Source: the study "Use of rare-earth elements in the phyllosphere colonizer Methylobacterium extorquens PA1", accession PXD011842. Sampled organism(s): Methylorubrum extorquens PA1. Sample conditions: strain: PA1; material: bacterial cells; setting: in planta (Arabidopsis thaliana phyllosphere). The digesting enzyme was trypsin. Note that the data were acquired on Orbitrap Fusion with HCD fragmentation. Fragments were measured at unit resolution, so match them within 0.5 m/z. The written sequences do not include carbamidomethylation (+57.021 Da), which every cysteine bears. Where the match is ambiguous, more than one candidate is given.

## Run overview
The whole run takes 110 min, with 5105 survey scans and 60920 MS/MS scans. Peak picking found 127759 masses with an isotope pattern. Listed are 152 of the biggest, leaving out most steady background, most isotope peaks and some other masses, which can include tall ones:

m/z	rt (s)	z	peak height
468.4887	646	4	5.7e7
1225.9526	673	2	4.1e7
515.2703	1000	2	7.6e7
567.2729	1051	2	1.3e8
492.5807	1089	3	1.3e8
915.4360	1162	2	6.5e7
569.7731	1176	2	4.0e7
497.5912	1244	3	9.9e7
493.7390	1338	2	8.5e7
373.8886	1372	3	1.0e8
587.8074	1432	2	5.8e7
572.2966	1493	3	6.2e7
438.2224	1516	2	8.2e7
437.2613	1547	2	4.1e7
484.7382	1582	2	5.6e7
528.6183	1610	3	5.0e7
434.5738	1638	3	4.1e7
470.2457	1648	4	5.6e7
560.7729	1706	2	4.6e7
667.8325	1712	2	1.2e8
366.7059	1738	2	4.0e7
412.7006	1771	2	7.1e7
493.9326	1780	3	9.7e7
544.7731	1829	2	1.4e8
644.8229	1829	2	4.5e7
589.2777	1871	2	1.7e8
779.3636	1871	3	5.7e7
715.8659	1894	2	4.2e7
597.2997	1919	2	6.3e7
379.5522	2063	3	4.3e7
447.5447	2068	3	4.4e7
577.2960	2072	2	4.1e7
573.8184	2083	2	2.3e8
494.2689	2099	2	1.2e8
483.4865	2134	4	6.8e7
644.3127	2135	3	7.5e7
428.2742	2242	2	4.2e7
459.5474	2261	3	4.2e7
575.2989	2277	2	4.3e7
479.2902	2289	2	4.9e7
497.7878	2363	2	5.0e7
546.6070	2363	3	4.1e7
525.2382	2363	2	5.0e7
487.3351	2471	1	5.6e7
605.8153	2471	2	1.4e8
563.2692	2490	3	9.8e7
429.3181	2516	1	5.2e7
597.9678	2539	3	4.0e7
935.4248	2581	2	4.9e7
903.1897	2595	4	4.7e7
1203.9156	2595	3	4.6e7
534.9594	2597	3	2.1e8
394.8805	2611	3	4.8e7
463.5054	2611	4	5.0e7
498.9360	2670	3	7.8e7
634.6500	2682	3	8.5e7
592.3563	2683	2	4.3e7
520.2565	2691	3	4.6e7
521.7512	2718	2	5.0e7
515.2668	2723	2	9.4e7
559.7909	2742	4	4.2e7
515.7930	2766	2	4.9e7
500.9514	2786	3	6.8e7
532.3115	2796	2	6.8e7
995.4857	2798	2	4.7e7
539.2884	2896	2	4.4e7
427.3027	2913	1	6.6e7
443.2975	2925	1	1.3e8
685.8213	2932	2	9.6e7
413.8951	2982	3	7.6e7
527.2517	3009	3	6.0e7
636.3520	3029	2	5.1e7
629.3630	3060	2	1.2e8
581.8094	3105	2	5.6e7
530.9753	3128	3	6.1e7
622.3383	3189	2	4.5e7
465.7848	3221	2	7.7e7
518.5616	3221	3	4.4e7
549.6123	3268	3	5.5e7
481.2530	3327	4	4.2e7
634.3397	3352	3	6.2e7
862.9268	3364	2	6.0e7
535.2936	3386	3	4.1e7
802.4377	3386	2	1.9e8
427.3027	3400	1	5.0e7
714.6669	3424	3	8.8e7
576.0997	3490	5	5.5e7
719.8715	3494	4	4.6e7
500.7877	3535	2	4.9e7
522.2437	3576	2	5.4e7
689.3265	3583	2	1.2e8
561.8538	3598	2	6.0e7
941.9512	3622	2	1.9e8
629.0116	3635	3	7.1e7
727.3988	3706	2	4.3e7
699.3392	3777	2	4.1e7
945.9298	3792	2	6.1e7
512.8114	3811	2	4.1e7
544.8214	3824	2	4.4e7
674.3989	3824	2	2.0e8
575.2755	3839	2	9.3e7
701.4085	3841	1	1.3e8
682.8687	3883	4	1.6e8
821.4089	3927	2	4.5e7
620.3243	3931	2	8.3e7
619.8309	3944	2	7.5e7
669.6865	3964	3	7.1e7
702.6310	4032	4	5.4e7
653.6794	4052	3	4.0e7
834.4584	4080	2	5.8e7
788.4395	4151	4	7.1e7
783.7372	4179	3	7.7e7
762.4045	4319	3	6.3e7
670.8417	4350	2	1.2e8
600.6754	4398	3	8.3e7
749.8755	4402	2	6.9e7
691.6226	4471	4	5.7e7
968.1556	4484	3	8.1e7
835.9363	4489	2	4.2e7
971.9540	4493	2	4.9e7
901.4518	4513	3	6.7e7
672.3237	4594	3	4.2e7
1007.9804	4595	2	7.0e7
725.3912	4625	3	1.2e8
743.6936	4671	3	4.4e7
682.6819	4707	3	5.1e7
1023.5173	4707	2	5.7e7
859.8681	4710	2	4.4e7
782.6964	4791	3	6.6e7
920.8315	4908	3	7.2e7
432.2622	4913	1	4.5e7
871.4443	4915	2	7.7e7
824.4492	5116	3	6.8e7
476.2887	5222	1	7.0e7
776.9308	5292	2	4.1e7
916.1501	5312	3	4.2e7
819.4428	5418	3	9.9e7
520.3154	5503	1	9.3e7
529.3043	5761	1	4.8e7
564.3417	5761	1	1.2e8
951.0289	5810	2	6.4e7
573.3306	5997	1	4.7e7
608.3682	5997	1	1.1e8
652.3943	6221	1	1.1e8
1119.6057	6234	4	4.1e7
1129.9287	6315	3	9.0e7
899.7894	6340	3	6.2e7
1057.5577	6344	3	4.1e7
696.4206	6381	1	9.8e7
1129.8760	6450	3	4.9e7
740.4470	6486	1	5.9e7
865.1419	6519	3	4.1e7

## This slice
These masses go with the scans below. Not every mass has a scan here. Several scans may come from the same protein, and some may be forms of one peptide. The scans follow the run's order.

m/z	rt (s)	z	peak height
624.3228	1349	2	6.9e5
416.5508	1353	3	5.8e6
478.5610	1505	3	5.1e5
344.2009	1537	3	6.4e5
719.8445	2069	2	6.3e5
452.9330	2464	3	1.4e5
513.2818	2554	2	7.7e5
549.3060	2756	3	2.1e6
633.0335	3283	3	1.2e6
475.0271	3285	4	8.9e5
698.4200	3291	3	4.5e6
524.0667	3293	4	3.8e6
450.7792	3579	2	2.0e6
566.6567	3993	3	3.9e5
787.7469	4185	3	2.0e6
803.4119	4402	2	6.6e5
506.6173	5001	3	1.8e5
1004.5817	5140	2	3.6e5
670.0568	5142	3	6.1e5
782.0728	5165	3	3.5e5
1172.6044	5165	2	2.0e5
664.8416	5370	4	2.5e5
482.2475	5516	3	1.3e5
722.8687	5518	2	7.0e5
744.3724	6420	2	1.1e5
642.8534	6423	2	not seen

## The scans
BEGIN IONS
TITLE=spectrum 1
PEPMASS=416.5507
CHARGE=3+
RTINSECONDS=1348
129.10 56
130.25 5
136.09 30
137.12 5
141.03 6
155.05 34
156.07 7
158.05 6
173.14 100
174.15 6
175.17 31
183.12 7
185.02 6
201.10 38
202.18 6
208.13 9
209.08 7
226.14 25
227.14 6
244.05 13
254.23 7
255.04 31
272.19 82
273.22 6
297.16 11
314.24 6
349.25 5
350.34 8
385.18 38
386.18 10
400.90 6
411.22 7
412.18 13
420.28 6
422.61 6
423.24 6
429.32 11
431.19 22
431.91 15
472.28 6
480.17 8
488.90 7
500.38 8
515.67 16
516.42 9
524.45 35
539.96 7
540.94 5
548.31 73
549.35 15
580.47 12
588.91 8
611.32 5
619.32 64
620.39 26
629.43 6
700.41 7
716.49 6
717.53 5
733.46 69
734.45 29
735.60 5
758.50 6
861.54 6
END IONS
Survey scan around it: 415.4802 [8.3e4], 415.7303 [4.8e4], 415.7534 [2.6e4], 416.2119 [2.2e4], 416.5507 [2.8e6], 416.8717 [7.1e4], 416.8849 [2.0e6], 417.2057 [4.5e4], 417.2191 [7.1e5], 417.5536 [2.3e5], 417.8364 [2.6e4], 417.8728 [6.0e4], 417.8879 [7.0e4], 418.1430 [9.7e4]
Fragment ions: 175.17 [y1 +R] | 385.18 [y3 +IP] | 548.31 [y4 +Y] | 619.32 [y5 +A] | 733.46 [y6 +N] | 861.54 [y7 +K] | 431.19 [y7^2+] | 524.45 [y9^2+ +AD] | 588.91 [y10^2+ +E] | 201.10 [b2 +AE] | 629.43 [b6] | 700.41 [b7 +A] | 183.12 [b2-H2O] | 611.32 [b6-H2O] | 173.14 [a2] | 244.05 [a3] | 272.19 [y2 or b3] | 136.09 [immonium Y] | 386.18 [y3 13C] | 549.35 [y4 13C] | 620.39 [y5 13C] | 734.45 [y6 13C]
Interpretation: AEADKNAYIPR
Est. probability: 99%

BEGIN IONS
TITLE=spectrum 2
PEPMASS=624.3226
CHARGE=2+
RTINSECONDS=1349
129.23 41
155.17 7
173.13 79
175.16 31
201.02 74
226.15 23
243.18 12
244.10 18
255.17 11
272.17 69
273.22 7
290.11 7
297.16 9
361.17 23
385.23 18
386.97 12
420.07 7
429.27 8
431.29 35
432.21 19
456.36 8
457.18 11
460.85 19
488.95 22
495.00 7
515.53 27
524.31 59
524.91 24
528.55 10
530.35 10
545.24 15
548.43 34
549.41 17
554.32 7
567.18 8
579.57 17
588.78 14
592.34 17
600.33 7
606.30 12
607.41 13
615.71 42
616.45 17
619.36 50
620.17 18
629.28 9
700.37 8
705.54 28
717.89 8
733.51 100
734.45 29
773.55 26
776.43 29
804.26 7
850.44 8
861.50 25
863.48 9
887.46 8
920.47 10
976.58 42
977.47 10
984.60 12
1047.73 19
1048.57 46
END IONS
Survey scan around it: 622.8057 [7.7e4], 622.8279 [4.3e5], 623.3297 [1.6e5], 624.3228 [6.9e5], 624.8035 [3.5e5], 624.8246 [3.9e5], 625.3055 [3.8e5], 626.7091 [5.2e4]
The same neutral mass as scan 1, in a different charge state and at about the same time. Shared peaks include scan 1's y3, y4, y5, y6, y7, y7^2+, y9^2+ and y10^2+.
Fragment ions: 175.16 [y1 +R] | 385.23 [y3 +IP] | 548.43 [y4 +Y] | 619.36 [y5 +A] | 733.51 [y6 +N] | 861.50 [y7 +K] | 431.29 [y7^2+] | 976.58 [y8 +D] | 1047.73 [y9 +A] | 524.31 [y9^2+] | 588.78 [y10^2+ +E] | 201.02 [b2 +AE] | 386.97 [b4 +AD] | 629.28 [b6 +KN] | 700.37 [b7 +A] | 863.48 [b8 +Y] | 530.35 [y4-H2O] | 173.13 [a2] | 244.10 [a3] | 255.17 [y2-NH3 or b3-NH3] | 272.17 [y2 or b3] | 488.95 [y8^2+ or b9^2+] | 515.53 [y9-H2O^2+ or b5] | 615.71 [prec-H2O^2+] | 620.17 [y5 13C] | 734.45 [y6 13C] | 977.47 [y8 13C]
Interpretation: AEADKNAYIPR
Est. probability: 99%

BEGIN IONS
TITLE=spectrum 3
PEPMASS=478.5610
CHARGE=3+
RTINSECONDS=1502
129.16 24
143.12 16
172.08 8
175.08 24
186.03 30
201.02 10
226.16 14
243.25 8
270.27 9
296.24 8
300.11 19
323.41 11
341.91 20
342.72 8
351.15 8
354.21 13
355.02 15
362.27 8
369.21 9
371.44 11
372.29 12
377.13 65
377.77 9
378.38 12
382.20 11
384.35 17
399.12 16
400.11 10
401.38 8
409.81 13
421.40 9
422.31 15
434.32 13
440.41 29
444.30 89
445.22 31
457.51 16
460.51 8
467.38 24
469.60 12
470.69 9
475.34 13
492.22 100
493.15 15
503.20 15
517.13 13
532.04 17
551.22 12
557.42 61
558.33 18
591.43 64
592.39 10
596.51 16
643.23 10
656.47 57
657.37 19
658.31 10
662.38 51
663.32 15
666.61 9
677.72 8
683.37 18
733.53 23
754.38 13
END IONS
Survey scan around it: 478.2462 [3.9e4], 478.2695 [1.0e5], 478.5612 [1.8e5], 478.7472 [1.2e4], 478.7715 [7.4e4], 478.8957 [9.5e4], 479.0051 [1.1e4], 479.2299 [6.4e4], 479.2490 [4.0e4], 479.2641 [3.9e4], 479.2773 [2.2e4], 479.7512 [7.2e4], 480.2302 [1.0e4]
Fragment ions: 175.08 [y1 +R] | 377.13 [y3 +AM] | 492.22 [y4 +D] | 591.43 [y5 +V] | 662.38 [y6 +A] | 733.53 [y7 +A] | 351.15 [b6^2+] | 369.21 [b3-H2O] | 422.31 [b8^2+ or y8-H2O^2+] | 493.15 [y4 13C] | 592.39 [y5 13C] | 663.32 [y6 13C]
Interpretation: EKEADQAAVDAMR
Est. probability: 99%

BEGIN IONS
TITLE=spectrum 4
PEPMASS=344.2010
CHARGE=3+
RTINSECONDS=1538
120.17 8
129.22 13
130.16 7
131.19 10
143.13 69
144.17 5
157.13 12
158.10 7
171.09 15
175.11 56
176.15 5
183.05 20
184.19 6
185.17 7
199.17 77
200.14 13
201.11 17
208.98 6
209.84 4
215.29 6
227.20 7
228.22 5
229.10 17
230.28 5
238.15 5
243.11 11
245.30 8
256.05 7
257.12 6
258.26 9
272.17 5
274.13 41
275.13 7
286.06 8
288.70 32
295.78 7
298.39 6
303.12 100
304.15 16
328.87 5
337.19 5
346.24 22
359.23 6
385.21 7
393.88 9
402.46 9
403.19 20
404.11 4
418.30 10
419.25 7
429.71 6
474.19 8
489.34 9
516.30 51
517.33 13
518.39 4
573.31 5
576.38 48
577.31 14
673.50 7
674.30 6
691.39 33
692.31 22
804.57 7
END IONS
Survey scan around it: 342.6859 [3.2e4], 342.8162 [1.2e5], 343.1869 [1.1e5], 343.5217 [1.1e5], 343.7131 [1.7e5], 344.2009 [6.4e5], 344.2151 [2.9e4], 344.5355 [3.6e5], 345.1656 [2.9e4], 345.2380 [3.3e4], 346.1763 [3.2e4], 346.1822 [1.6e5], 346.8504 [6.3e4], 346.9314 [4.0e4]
Fragment ions: 175.11 [y1 +R] | 303.12 [y2 +K] | 418.30 [y3 +D] | 489.34 [y4 +A] | 245.30 [y4^2+] | 576.38 [y5 +S] | 288.70 [y5^2+] | 691.39 [y6 +D] | 346.24 [y6^2+] | 804.57 [y7 +L] | 403.19 [y7^2+] | 227.20 [b2 +LI] | 157.13 [y1-H2O] | 393.88 [y7-H2O^2+] | 199.17 [a2] | 577.31 [y5 13C]
Interpretation: LILDSADKR
Est. probability: 99%

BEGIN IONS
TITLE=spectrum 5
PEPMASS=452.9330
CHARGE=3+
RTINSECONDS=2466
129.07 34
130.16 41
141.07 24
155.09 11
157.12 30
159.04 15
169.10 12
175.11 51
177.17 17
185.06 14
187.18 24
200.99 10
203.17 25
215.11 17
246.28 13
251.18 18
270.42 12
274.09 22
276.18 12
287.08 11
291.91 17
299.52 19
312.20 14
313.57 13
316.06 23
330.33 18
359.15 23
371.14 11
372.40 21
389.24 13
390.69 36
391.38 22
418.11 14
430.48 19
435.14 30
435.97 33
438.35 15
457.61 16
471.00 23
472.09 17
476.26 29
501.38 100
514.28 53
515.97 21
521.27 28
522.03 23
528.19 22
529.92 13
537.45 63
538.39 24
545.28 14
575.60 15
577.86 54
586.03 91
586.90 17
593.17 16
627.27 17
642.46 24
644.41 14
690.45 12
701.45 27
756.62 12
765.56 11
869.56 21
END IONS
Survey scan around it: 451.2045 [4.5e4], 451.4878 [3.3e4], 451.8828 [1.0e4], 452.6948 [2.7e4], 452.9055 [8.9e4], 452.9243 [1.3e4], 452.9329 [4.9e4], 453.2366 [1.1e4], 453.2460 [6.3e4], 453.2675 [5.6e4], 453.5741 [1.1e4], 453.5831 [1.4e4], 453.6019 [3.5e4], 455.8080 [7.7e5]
Fragment ions: 175.11 [y1 +R] | 514.28 [y4 +PLE] | 642.46 [y5 +K] | 869.56 [y7 +NL] | 521.27 [y9^2+ +TA] | 577.86 [y10^2+ +I] | 203.17 [b2 +TT] | 316.06 [b3 +I] | 157.12 [y1-H2O] | 287.08 [y2-NH3] | 185.06 [b2-H2O] | 471.00 [y8^2+ or b9^2+]
Interpretation: TTITANLKPLER
Est. probability: 99%

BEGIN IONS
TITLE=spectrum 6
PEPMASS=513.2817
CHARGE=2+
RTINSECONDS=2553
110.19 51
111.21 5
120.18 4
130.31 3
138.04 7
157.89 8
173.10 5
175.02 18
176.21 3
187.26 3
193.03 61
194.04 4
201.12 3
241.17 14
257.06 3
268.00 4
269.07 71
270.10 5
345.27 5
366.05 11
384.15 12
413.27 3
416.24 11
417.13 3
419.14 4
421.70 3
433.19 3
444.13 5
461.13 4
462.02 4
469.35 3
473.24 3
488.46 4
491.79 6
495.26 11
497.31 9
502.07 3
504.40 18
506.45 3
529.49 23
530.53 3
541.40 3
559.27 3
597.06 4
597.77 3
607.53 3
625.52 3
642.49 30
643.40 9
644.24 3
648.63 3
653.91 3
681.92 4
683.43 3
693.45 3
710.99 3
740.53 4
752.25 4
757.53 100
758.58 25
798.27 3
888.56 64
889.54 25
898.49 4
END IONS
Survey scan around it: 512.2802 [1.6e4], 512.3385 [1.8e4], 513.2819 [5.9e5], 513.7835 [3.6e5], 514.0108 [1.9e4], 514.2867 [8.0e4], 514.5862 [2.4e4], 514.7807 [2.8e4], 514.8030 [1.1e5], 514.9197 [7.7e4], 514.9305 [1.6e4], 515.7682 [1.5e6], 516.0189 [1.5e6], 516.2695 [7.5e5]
Fragment ions: 175.02 [y1 +R] | 345.27 [y3 +AV] | 416.24 [y4 +A] | 529.49 [y5 +I] | 642.49 [y6 +L] | 757.53 [y7 +D] | 888.56 [y8 +M] | 269.07 [b2 +HM] | 384.15 [b3 +D] | 497.31 [b4 +L] | 625.52 [y6-NH3] | 740.53 [y7-NH3] | 366.05 [b3-H2O] | 241.17 [a2] | 504.40 [prec-H2O^2+] | 417.13 [y4 13C] | 530.53 [y5 13C] | 643.40 [y6 13C] | 758.58 [y7 13C] | 889.54 [y8 13C]
Interpretation: HMDLIAAVR
Est. probability: 99%

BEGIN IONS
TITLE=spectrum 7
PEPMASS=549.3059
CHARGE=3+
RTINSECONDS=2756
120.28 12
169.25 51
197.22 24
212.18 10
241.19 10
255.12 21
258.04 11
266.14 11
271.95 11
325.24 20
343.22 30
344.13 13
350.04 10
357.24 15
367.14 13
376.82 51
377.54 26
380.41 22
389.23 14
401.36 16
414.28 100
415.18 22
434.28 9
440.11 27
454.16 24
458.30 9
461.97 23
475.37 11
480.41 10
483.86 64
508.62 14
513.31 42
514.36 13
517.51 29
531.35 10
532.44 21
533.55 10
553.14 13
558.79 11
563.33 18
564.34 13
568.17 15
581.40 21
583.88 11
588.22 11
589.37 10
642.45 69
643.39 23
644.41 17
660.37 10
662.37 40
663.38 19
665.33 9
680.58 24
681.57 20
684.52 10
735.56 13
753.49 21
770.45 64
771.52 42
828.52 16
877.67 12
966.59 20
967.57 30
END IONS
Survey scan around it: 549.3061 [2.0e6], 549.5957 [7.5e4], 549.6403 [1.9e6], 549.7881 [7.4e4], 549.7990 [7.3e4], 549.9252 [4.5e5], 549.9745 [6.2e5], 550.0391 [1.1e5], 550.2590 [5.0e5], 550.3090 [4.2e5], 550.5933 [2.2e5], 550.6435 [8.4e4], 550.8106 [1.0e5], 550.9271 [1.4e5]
Fragment ions: nothing assigned
Interpretation: unidentified

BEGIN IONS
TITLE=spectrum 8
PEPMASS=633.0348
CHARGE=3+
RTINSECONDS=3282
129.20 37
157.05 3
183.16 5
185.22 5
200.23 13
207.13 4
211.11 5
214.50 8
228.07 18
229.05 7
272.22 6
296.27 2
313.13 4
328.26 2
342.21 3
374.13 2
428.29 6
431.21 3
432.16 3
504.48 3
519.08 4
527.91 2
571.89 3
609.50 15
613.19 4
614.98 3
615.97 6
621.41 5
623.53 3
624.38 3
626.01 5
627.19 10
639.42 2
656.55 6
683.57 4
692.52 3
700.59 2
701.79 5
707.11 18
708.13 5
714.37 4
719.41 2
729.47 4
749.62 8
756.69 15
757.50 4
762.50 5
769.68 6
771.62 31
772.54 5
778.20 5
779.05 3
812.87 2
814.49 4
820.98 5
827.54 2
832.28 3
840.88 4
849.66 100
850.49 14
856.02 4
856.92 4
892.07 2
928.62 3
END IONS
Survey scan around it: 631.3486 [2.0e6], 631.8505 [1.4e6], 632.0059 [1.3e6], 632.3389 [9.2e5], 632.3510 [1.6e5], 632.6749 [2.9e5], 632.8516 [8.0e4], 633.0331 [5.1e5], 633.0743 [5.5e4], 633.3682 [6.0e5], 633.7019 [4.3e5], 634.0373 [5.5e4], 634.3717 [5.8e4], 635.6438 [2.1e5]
Fragment ions: 428.29 [y3 +RPR] | 769.68 [y6 +ILD] | 527.91 [y9^2+ +TAI] | 707.11 [y13^2+] | 771.62 [y14^2+ +E] | 849.66 [y16^2+ +GV] | 609.50 [y17^3+ +K] | 200.23 [b2 +AK] | 129.20 [b3^2+ +G] | 627.19 [prec-H2O^3+]
Interpretation: AKGVETSGITAIILDRPR
Est. probability: 99%

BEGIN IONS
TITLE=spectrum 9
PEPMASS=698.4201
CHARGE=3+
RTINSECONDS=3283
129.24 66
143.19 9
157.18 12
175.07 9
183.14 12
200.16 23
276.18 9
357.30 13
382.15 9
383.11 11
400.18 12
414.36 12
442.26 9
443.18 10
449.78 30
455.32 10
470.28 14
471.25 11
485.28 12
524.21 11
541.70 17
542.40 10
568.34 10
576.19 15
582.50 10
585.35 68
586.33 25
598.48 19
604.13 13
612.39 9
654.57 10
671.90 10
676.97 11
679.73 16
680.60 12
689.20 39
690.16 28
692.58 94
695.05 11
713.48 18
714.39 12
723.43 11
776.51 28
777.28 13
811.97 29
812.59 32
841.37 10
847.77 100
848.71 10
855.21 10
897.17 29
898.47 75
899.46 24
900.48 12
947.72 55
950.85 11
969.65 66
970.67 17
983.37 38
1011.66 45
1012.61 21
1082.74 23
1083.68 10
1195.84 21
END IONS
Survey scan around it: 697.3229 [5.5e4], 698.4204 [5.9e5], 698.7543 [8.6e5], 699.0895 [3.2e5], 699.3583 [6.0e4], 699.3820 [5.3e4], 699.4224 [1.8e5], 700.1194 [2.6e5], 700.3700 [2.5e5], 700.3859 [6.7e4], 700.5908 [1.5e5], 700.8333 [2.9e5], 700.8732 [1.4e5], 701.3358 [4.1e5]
Fragment ions: 175.07 [y1 +R] | 276.18 [y2 +T] | 585.35 [y5 +PVI] | 713.48 [y6 +K] | 357.30 [y6^2+] | 969.65 [y9 +AGQ] | 1082.74 [y10 +I] | 776.51 [y15^2+] | 811.97 [y16^2+ +A] | 847.77 [y17^2+ +A] | 897.17 [y18^2+ +V] | 947.72 [y19^2+ +T] | 983.37 [y20^2+ +A] | 200.16 [b2 +KA] | 400.18 [b4 +TV] | 542.40 [b6 +AA] | 414.36 [b9^2+ +GDL] | 1011.66 [b11 +AL] | 157.18 [y1-H2O] | 568.34 [y5-NH3] | 183.14 [b2-NH3] | 449.78 [b10^2+ or y8^2+] | 598.48 [y11^2+ or b13^2+] | 898.47 [b10 or y8] | 1195.84 [y11 or b13] | 692.58 [prec-H2O^3+] | 586.33 [y5 13C] | 970.67 [y9 13C] | 1012.61 [b11 13C] | 1083.68 [y10 13C]
Interpretation: KATVAAGDLALIAGQKPVITR
Est. probability: 99%

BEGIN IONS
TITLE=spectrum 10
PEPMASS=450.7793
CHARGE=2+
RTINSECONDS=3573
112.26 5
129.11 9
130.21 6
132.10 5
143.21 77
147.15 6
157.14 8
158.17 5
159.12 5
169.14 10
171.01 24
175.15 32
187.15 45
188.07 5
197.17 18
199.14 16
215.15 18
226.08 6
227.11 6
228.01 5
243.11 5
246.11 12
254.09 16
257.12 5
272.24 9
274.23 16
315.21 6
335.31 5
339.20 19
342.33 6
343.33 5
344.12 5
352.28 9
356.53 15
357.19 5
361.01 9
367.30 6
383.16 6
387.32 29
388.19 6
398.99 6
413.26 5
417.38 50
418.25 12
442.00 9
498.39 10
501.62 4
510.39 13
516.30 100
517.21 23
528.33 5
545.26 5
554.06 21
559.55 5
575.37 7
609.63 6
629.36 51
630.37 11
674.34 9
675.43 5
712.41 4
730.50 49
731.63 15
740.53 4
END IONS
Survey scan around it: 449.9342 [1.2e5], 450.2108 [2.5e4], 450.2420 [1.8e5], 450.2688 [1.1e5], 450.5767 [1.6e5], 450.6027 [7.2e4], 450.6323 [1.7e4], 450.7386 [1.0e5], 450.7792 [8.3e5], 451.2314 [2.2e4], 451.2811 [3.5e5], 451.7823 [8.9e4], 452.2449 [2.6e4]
Fragment ions: 175.15 [y1 +R] | 274.23 [y2 +V] | 387.32 [y3 +L] | 516.30 [y4 +E] | 629.36 [y5 +L] | 315.21 [y5^2+] | 730.50 [y6 +T] | 171.01 [b2 +GL] | 272.24 [b3 +T] | 157.14 [y1-H2O] | 257.12 [y2-NH3] | 712.41 [y6-H2O] | 254.09 [b3-H2O] | 367.30 [b4-H2O] | 143.21 [a2] | 442.00 [prec-H2O^2+] | 388.19 [y3 13C] | 517.21 [y4 13C] | 630.37 [y5 13C] | 731.63 [y6 13C]
Interpretation: GLTLELVR
Est. probability: 99%

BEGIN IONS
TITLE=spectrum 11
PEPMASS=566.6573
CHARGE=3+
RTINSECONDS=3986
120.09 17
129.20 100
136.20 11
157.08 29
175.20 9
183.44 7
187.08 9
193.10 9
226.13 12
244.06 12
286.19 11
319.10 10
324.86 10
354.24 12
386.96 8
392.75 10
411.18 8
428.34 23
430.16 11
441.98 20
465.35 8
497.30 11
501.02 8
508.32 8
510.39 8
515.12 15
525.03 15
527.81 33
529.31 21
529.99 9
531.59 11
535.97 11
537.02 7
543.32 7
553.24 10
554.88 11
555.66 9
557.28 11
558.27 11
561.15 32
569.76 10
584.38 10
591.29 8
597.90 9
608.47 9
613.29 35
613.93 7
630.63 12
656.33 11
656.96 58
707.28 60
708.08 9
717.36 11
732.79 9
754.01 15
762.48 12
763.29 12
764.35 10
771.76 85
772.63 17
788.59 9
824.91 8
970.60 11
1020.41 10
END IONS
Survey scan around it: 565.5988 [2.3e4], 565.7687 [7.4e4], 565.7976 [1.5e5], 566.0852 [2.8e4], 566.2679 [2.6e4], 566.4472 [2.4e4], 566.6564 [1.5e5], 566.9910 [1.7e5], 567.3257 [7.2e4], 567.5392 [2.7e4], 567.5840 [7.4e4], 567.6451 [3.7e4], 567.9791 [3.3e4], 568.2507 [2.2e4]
Relative to scan 8, the neutral mass is about 199.13 Da lighter. Shared peaks include scan 8's y3, y9^2+, y13^2+ and y14^2+.
Fragment ions: 175.20 [y1 +R] | 428.34 [y3 +RP] | 543.32 [y4 +D] | 656.33 [y5 +L] | 441.98 [y7^2+ +II] | 527.81 [y9^2+ +TA] | 584.38 [y10^2+ +I] | 613.29 [y11^2+ +G] | 707.28 [y13^2+ +TS] | 771.76 [y14^2+ +E] | 157.08 [b2 +GV] | 286.19 [b3 +E] | 465.35 [b10^2+] | 411.18 [y3-NH3] | 129.20 [a2] | 762.48 [b15^2+ or y14-H2O^2+]
Interpretation: GVETSGITAIILDRPR
Est. probability: 99%

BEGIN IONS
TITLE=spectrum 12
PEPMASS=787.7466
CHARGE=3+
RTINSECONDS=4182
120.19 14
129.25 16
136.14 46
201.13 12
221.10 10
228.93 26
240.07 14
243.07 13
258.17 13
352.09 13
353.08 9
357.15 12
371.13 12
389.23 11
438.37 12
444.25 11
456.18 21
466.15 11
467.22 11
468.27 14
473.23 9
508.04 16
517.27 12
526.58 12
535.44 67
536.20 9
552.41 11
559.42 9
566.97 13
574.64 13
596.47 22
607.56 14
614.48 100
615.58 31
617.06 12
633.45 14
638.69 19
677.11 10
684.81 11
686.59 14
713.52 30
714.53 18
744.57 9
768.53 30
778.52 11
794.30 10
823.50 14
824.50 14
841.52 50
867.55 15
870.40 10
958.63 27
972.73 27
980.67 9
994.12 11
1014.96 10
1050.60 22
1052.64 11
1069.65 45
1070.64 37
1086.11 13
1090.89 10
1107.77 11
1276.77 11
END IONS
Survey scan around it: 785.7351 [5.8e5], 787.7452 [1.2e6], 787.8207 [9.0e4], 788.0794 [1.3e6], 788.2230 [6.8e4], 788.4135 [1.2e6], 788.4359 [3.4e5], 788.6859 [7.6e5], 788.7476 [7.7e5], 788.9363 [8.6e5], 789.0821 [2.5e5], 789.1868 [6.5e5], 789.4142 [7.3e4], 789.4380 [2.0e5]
Fragment ions: 389.23 [y3 +IEK] | 517.27 [y4 +Q] | 614.48 [y5 +P] | 713.52 [y6 +V] | 841.52 [y7 +Q] | 972.73 [y8 +M] | 1069.65 [y9 +P] | 535.44 [y9^2+] | 444.25 [b7^2+] | 596.47 [y5-H2O] | 823.50 [y7-H2O] | 1052.64 [y9-NH3] | 686.59 [b12-H2O^2+] | 129.25 [b2^2+ or y1-H2O] | 120.19 [immonium F] | 136.14 [immonium Y] | 615.58 [y5 13C] | 714.53 [y6 13C] | 1070.64 [y9 13C]
Interpretation: QKLIEQFGYANPMQVPQIEK
Est. probability: 99%

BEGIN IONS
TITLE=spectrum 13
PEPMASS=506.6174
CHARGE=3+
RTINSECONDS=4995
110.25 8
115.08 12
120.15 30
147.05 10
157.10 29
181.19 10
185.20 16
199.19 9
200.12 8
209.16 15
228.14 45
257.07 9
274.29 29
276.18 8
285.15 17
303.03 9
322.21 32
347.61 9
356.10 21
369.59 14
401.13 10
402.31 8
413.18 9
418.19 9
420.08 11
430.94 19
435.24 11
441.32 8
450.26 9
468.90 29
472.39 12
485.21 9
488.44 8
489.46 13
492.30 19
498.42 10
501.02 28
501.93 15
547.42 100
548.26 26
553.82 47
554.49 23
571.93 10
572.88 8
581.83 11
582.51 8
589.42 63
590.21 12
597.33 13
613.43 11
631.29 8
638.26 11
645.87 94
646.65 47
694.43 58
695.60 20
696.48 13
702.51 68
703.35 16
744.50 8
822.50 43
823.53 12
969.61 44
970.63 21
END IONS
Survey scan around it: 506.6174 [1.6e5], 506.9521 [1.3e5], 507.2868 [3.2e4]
Fragment ions: 147.05 [y1 +Q] | 450.26 [y3 +FR] | 547.42 [y4 +P] | 274.29 [y4^2+] | 694.43 [y5 +F] | 822.50 [y6 +K] | 969.61 [y7 +F] | 553.82 [y8^2+ +H] | 589.42 [y9^2+ +A] | 645.87 [y10^2+ +L] | 702.51 [y11^2+ +L] | 115.08 [b1 +[Carbamyl]-A] | 228.14 [b2 +L] | 110.25 [immonium H] | 120.15 [immonium F] | 548.26 [y4 13C] | 695.60 [y5 13C] | 823.53 [y6 13C] | 970.63 [y7 13C]
Interpretation: [Carbamyl]-ALLAHFKFPFRQ
Est. probability: 80%
Runners-up: another sequence or form, 20%

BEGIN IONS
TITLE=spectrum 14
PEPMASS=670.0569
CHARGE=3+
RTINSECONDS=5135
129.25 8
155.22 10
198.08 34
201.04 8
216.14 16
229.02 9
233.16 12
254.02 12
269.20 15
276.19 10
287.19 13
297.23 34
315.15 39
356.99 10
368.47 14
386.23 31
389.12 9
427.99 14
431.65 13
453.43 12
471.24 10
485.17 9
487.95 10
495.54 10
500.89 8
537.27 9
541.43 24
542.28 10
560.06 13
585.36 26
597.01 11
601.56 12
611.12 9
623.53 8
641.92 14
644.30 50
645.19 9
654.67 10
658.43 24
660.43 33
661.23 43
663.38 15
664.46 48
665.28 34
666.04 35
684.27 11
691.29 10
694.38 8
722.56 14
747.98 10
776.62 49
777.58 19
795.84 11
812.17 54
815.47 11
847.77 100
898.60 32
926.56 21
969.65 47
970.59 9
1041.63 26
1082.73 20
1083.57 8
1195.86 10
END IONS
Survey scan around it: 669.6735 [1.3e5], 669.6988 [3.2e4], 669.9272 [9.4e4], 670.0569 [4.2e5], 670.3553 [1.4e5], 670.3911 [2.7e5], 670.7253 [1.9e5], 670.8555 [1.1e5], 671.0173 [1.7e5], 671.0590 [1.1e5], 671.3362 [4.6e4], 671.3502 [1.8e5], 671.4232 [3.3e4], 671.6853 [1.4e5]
Against scan 9, the neutral mass is about 85.09 Da lighter. The peaks in common include scan 9's y2, y5, y9, y10, y15^2+, y16^2+ and y17^2+. Shifted by that mass: scan 9's b4 to 315.15 (b3 here), b11 to 926.56 (b10 here).
Fragment ions: 276.19 [y2 +TR] | 585.36 [y5 +PVI] | 898.60 [y8 +GQK] | 969.65 [y9 +A] | 1082.73 [y10 +I] | 1195.86 [y11 +L] | 747.98 [y14^2+ +DLA] | 776.62 [y15^2+ +G] | 812.17 [y16^2+ +A] | 847.77 [y17^2+ +A] | 216.14 [b2 +[Carbamyl]-AT] | 315.15 [b3 +V] | 386.23 [b4 +A] | 926.56 [b10] | 198.08 [b2-H2O] | 297.23 [b3-H2O] | 287.19 [a3] | 664.46 [prec-H2O^3+] | 970.59 [y9 13C] | 1083.57 [y10 13C]
Interpretation: [Carbamyl]-ATVAAGDLALIAGQKPVITR
Est. probability: 85%
Runners-up: another sequence or form, 15%

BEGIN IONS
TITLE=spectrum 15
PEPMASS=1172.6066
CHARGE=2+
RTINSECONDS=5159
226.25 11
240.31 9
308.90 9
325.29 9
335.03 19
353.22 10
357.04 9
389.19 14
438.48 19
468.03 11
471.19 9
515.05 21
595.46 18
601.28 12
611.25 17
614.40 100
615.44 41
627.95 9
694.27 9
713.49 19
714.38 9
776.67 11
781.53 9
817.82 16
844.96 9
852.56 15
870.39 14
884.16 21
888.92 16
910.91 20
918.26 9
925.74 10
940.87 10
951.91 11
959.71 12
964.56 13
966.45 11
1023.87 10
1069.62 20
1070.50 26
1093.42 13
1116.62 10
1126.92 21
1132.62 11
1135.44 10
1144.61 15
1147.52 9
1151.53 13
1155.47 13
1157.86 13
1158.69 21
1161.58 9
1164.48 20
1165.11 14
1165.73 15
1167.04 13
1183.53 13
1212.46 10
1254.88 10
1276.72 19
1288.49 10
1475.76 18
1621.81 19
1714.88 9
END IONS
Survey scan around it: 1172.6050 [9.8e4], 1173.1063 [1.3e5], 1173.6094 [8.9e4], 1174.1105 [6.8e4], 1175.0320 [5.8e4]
Against scan 12, the neutral mass is about 17.02 Da lighter. Shared peaks include that scan's y3, y5, y6 and y9.
Fragment ions: 389.19 [y3 +IEK] | 614.40 [y5 +PQ] | 713.49 [y6 +V] | 1069.62 [y9 +PMQ] | 1183.53 [y10 +N] | 627.95 [y11^2+ +A] | 1621.81 [y14 +FGY] | 240.31 [b2 +[Gln->pyro-Glu]-QK] | 353.22 [b3 +L] | 595.46 [b5 +IE] | 870.39 [b7 +QF] | 1161.58 [b10 +GYA] | 852.56 [b7-H2O] | 1144.61 [b10-NH3] | 325.29 [a3] | 1475.76 [a13] | 615.44 [y5 13C] | 714.38 [y6 13C]
Interpretation: [Gln->pyro-Glu]-QKLIEQFGYANPMQVPQIEK
Est. probability: 99%

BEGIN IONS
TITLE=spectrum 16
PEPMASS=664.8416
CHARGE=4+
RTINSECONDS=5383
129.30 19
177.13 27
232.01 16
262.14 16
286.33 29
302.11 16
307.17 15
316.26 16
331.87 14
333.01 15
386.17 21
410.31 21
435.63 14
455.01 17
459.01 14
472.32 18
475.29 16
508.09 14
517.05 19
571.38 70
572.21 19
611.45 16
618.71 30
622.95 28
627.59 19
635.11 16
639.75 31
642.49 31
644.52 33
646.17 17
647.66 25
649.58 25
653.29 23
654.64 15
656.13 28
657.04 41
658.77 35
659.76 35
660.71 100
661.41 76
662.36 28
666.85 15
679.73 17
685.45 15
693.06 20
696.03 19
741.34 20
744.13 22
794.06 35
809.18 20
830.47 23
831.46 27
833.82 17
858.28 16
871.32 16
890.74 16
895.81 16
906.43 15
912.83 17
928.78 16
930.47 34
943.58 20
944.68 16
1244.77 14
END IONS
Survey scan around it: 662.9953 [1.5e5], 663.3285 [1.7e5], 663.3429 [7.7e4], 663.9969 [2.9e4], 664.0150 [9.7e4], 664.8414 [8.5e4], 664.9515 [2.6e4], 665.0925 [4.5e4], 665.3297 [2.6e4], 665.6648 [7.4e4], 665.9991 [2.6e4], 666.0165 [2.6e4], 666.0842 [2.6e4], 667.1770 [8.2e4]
Fragment ions: 232.01 [y2 +GR] | 571.38 [y5 +PIE] | 286.33 [y5^2+] | 858.28 [y15^2+] | 744.13 [b14^2+] | 930.47 [b17^2+ +ELM] | 658.77 [b18^3+ +L] | 660.71 [prec-H2O^4+] | 572.21 [y5 13C]
Interpretation: EKEADQAAVDAMRAELMLLPIEGR
Est. probability: 70%
Runners-up: another sequence or form, 30%

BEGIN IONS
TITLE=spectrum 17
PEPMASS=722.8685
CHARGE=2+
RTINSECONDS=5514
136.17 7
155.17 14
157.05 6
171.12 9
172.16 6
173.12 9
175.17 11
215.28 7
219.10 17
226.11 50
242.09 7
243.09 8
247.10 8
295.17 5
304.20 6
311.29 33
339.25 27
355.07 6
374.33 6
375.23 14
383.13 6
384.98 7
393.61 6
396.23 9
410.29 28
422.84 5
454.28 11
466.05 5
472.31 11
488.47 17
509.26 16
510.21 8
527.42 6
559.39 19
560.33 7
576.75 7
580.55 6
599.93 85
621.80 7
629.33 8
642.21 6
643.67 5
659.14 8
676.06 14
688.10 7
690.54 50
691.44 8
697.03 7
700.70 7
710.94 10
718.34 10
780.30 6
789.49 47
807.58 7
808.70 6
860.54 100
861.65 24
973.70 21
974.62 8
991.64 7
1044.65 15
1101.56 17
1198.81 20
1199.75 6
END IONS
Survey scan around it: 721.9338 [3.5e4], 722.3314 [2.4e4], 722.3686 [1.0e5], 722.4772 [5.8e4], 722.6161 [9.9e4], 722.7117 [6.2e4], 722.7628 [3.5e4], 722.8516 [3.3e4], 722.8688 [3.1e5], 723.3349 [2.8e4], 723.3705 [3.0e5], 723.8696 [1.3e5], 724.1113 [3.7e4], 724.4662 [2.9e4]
Fragment ions: 175.17 [y1 +R] | 304.20 [y2 +E] | 375.23 [y3 +A] | 488.47 [y4 +L] | 559.39 [y5 +A] | 690.54 [y6 +M] | 789.49 [y7 +V] | 860.54 [y8 +A] | 973.70 [y9 +I] | 1044.65 [y10 +A] | 1101.56 [y11 +G] | 1198.81 [y12 +P] | 599.93 [y12^2+] | 247.10 [b2 +DM] | 472.31 [b5 +PGA] | 383.13 [b4-H2O] | 454.28 [b5-H2O] | 219.10 [a2] | 560.33 [y5 13C] | 691.44 [y6 13C] | 861.65 [y8 13C] | 974.62 [y9 13C] | 1199.75 [y12 13C]
Interpretation: DMPGAIAVMALAER
Est. probability: 99%

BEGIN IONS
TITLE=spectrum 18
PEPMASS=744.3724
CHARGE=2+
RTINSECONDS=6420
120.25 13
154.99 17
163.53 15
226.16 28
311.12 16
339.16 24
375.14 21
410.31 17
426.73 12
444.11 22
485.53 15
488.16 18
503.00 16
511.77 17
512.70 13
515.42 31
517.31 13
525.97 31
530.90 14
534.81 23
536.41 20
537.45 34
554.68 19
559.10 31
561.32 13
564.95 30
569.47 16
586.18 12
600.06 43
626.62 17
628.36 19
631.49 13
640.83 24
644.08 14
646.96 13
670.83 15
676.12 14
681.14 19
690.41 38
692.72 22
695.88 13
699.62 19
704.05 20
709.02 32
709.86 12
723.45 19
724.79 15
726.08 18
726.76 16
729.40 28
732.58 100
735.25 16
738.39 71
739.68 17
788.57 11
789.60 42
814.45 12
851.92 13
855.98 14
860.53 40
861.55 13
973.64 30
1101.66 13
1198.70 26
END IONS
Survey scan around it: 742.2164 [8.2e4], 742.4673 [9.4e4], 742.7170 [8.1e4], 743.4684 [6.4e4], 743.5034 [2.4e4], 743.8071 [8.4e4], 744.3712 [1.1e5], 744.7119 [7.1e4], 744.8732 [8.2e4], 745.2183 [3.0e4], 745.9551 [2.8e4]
Against scan 17, this peptide measures about 43.01 Da heavier. Recurring here: scan 17's y5, y6, y7, y8, y9, y11, y12 and y12^2+. Moved by the same mass: that scan's b5 to 515.42.
Fragment ions: 375.14 [y3 +AER] | 488.16 [y4 +L] | 559.10 [y5 +A] | 690.41 [y6 +M] | 789.60 [y7 +V] | 860.53 [y8 +A] | 973.64 [y9 +I] | 1101.66 [y11 +GA] | 1198.70 [y12 +P] | 600.06 [y12^2+] | 444.11 [b4] | 515.42 [b5 +A] | 628.36 [b6 +I] | 735.25 [prec-H2O^2+] | 861.55 [y8 13C]
Interpretation: [Carbamyl]-DMPGAIAVMALAER
Est. probability: 85%
Runners-up: another sequence or form, 15%

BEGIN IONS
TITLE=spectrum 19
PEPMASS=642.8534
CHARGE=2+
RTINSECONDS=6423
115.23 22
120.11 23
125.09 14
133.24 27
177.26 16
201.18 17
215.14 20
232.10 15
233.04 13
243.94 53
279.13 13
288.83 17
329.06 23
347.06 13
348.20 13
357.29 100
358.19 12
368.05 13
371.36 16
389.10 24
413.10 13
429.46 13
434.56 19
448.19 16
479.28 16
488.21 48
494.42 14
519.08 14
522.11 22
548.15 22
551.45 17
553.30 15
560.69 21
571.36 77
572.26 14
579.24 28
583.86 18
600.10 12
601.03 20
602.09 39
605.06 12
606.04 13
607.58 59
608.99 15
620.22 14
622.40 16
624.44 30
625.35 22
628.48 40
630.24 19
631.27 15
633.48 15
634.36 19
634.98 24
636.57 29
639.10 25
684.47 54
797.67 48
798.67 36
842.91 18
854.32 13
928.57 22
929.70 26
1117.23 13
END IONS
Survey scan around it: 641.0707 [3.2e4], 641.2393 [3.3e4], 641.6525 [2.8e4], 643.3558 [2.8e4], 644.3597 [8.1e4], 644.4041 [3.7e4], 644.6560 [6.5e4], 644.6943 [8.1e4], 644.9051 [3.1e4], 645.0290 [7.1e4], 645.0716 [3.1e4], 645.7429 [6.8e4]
Fragment ions: 232.10 [y2 +GR] | 571.36 [y5 +PIE] | 684.47 [y6 +L] | 797.67 [y7 +L] | 928.57 [y8 +M] | 115.23 [b1 +[Carbamyl]-A] | 243.94 [b2 +E] | 357.29 [b3 +L] | 488.21 [b4 +M] | 215.14 [y2-NH3] | 358.19 [b3 13C] | 572.26 [y5 13C]
Interpretation: [Carbamyl]-AELMLLPIEGR
Est. probability: 85%
Runners-up: another sequence or form, 15%

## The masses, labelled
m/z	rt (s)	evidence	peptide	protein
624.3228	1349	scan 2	AEADKNAYIPR	rplE
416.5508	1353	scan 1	AEADKNAYIPR	rplE
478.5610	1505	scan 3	EKEADQAAVDAMR	glpX
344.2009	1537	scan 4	LILDSADKR	glpX
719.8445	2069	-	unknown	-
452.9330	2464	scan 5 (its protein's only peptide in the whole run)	TTITANLKPLER	Transcriptional regulator, MarR family (A0A2N9ALX4) (rests on one peptide)
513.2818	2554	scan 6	HMDLIAAVR	glpX
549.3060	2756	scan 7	unknown	-
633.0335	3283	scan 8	AKGVETSGITAIILDRPR	glpX
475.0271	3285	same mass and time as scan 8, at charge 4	AKGVETSGITAIILDRPR	glpX
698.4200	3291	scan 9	KATVAAGDLALIAGQKPVITR	rplE
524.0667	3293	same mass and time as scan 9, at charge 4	KATVAAGDLALIAGQKPVITR	rplE
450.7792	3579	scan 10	GLTLELVR	glpX
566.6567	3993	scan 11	GVETSGITAIILDRPR	glpX
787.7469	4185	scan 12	QKLIEQFGYANPMQVPQIEK	rplE
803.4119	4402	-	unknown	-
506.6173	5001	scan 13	[Carbamyl]-ALLAHFKFPFRQ (uncertain)	rplE, if the peptide is right
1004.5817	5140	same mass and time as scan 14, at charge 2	[Carbamyl]-ATVAAGDLALIAGQKPVITR	rplE
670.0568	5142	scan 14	[Carbamyl]-ATVAAGDLALIAGQKPVITR	rplE
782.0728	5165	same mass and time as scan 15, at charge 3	[Gln->pyro-Glu]-QKLIEQFGYANPMQVPQIEK	rplE
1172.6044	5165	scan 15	[Gln->pyro-Glu]-QKLIEQFGYANPMQVPQIEK	rplE
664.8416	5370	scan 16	EKEADQAAVDAMRAELMLLPIEGR (uncertain)	glpX, if the peptide is right
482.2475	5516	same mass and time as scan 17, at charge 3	DMPGAIAVMALAER	glpX
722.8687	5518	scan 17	DMPGAIAVMALAER	glpX
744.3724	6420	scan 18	[Carbamyl]-DMPGAIAVMALAER	glpX
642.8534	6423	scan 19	[Carbamyl]-AELMLLPIEGR	glpX

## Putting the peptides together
- Scans 1, 2, 9, 12, 14 and 15: 4 peptides of Large ribosomal subunit protein uL5 (rplE, A0A1S1P4W9, Methylorubrum extorquens). These scans cover residues 2-12, 23-42 and 58-78 of its 188 residues. Scan 13 may belong here too.
- Scans 3, 4, 6, 8, 10, 11, 17, 18 and 19: 8 peptides of Fructose-1,6-bisphosphatase (glpX, A0A1S1NZH6, Methylorubrum extorquens). These scans cover residues 16-23, 41-64, 108-121, 162-188 and 246-254 of its 331 residues. Scan 16 may belong here too.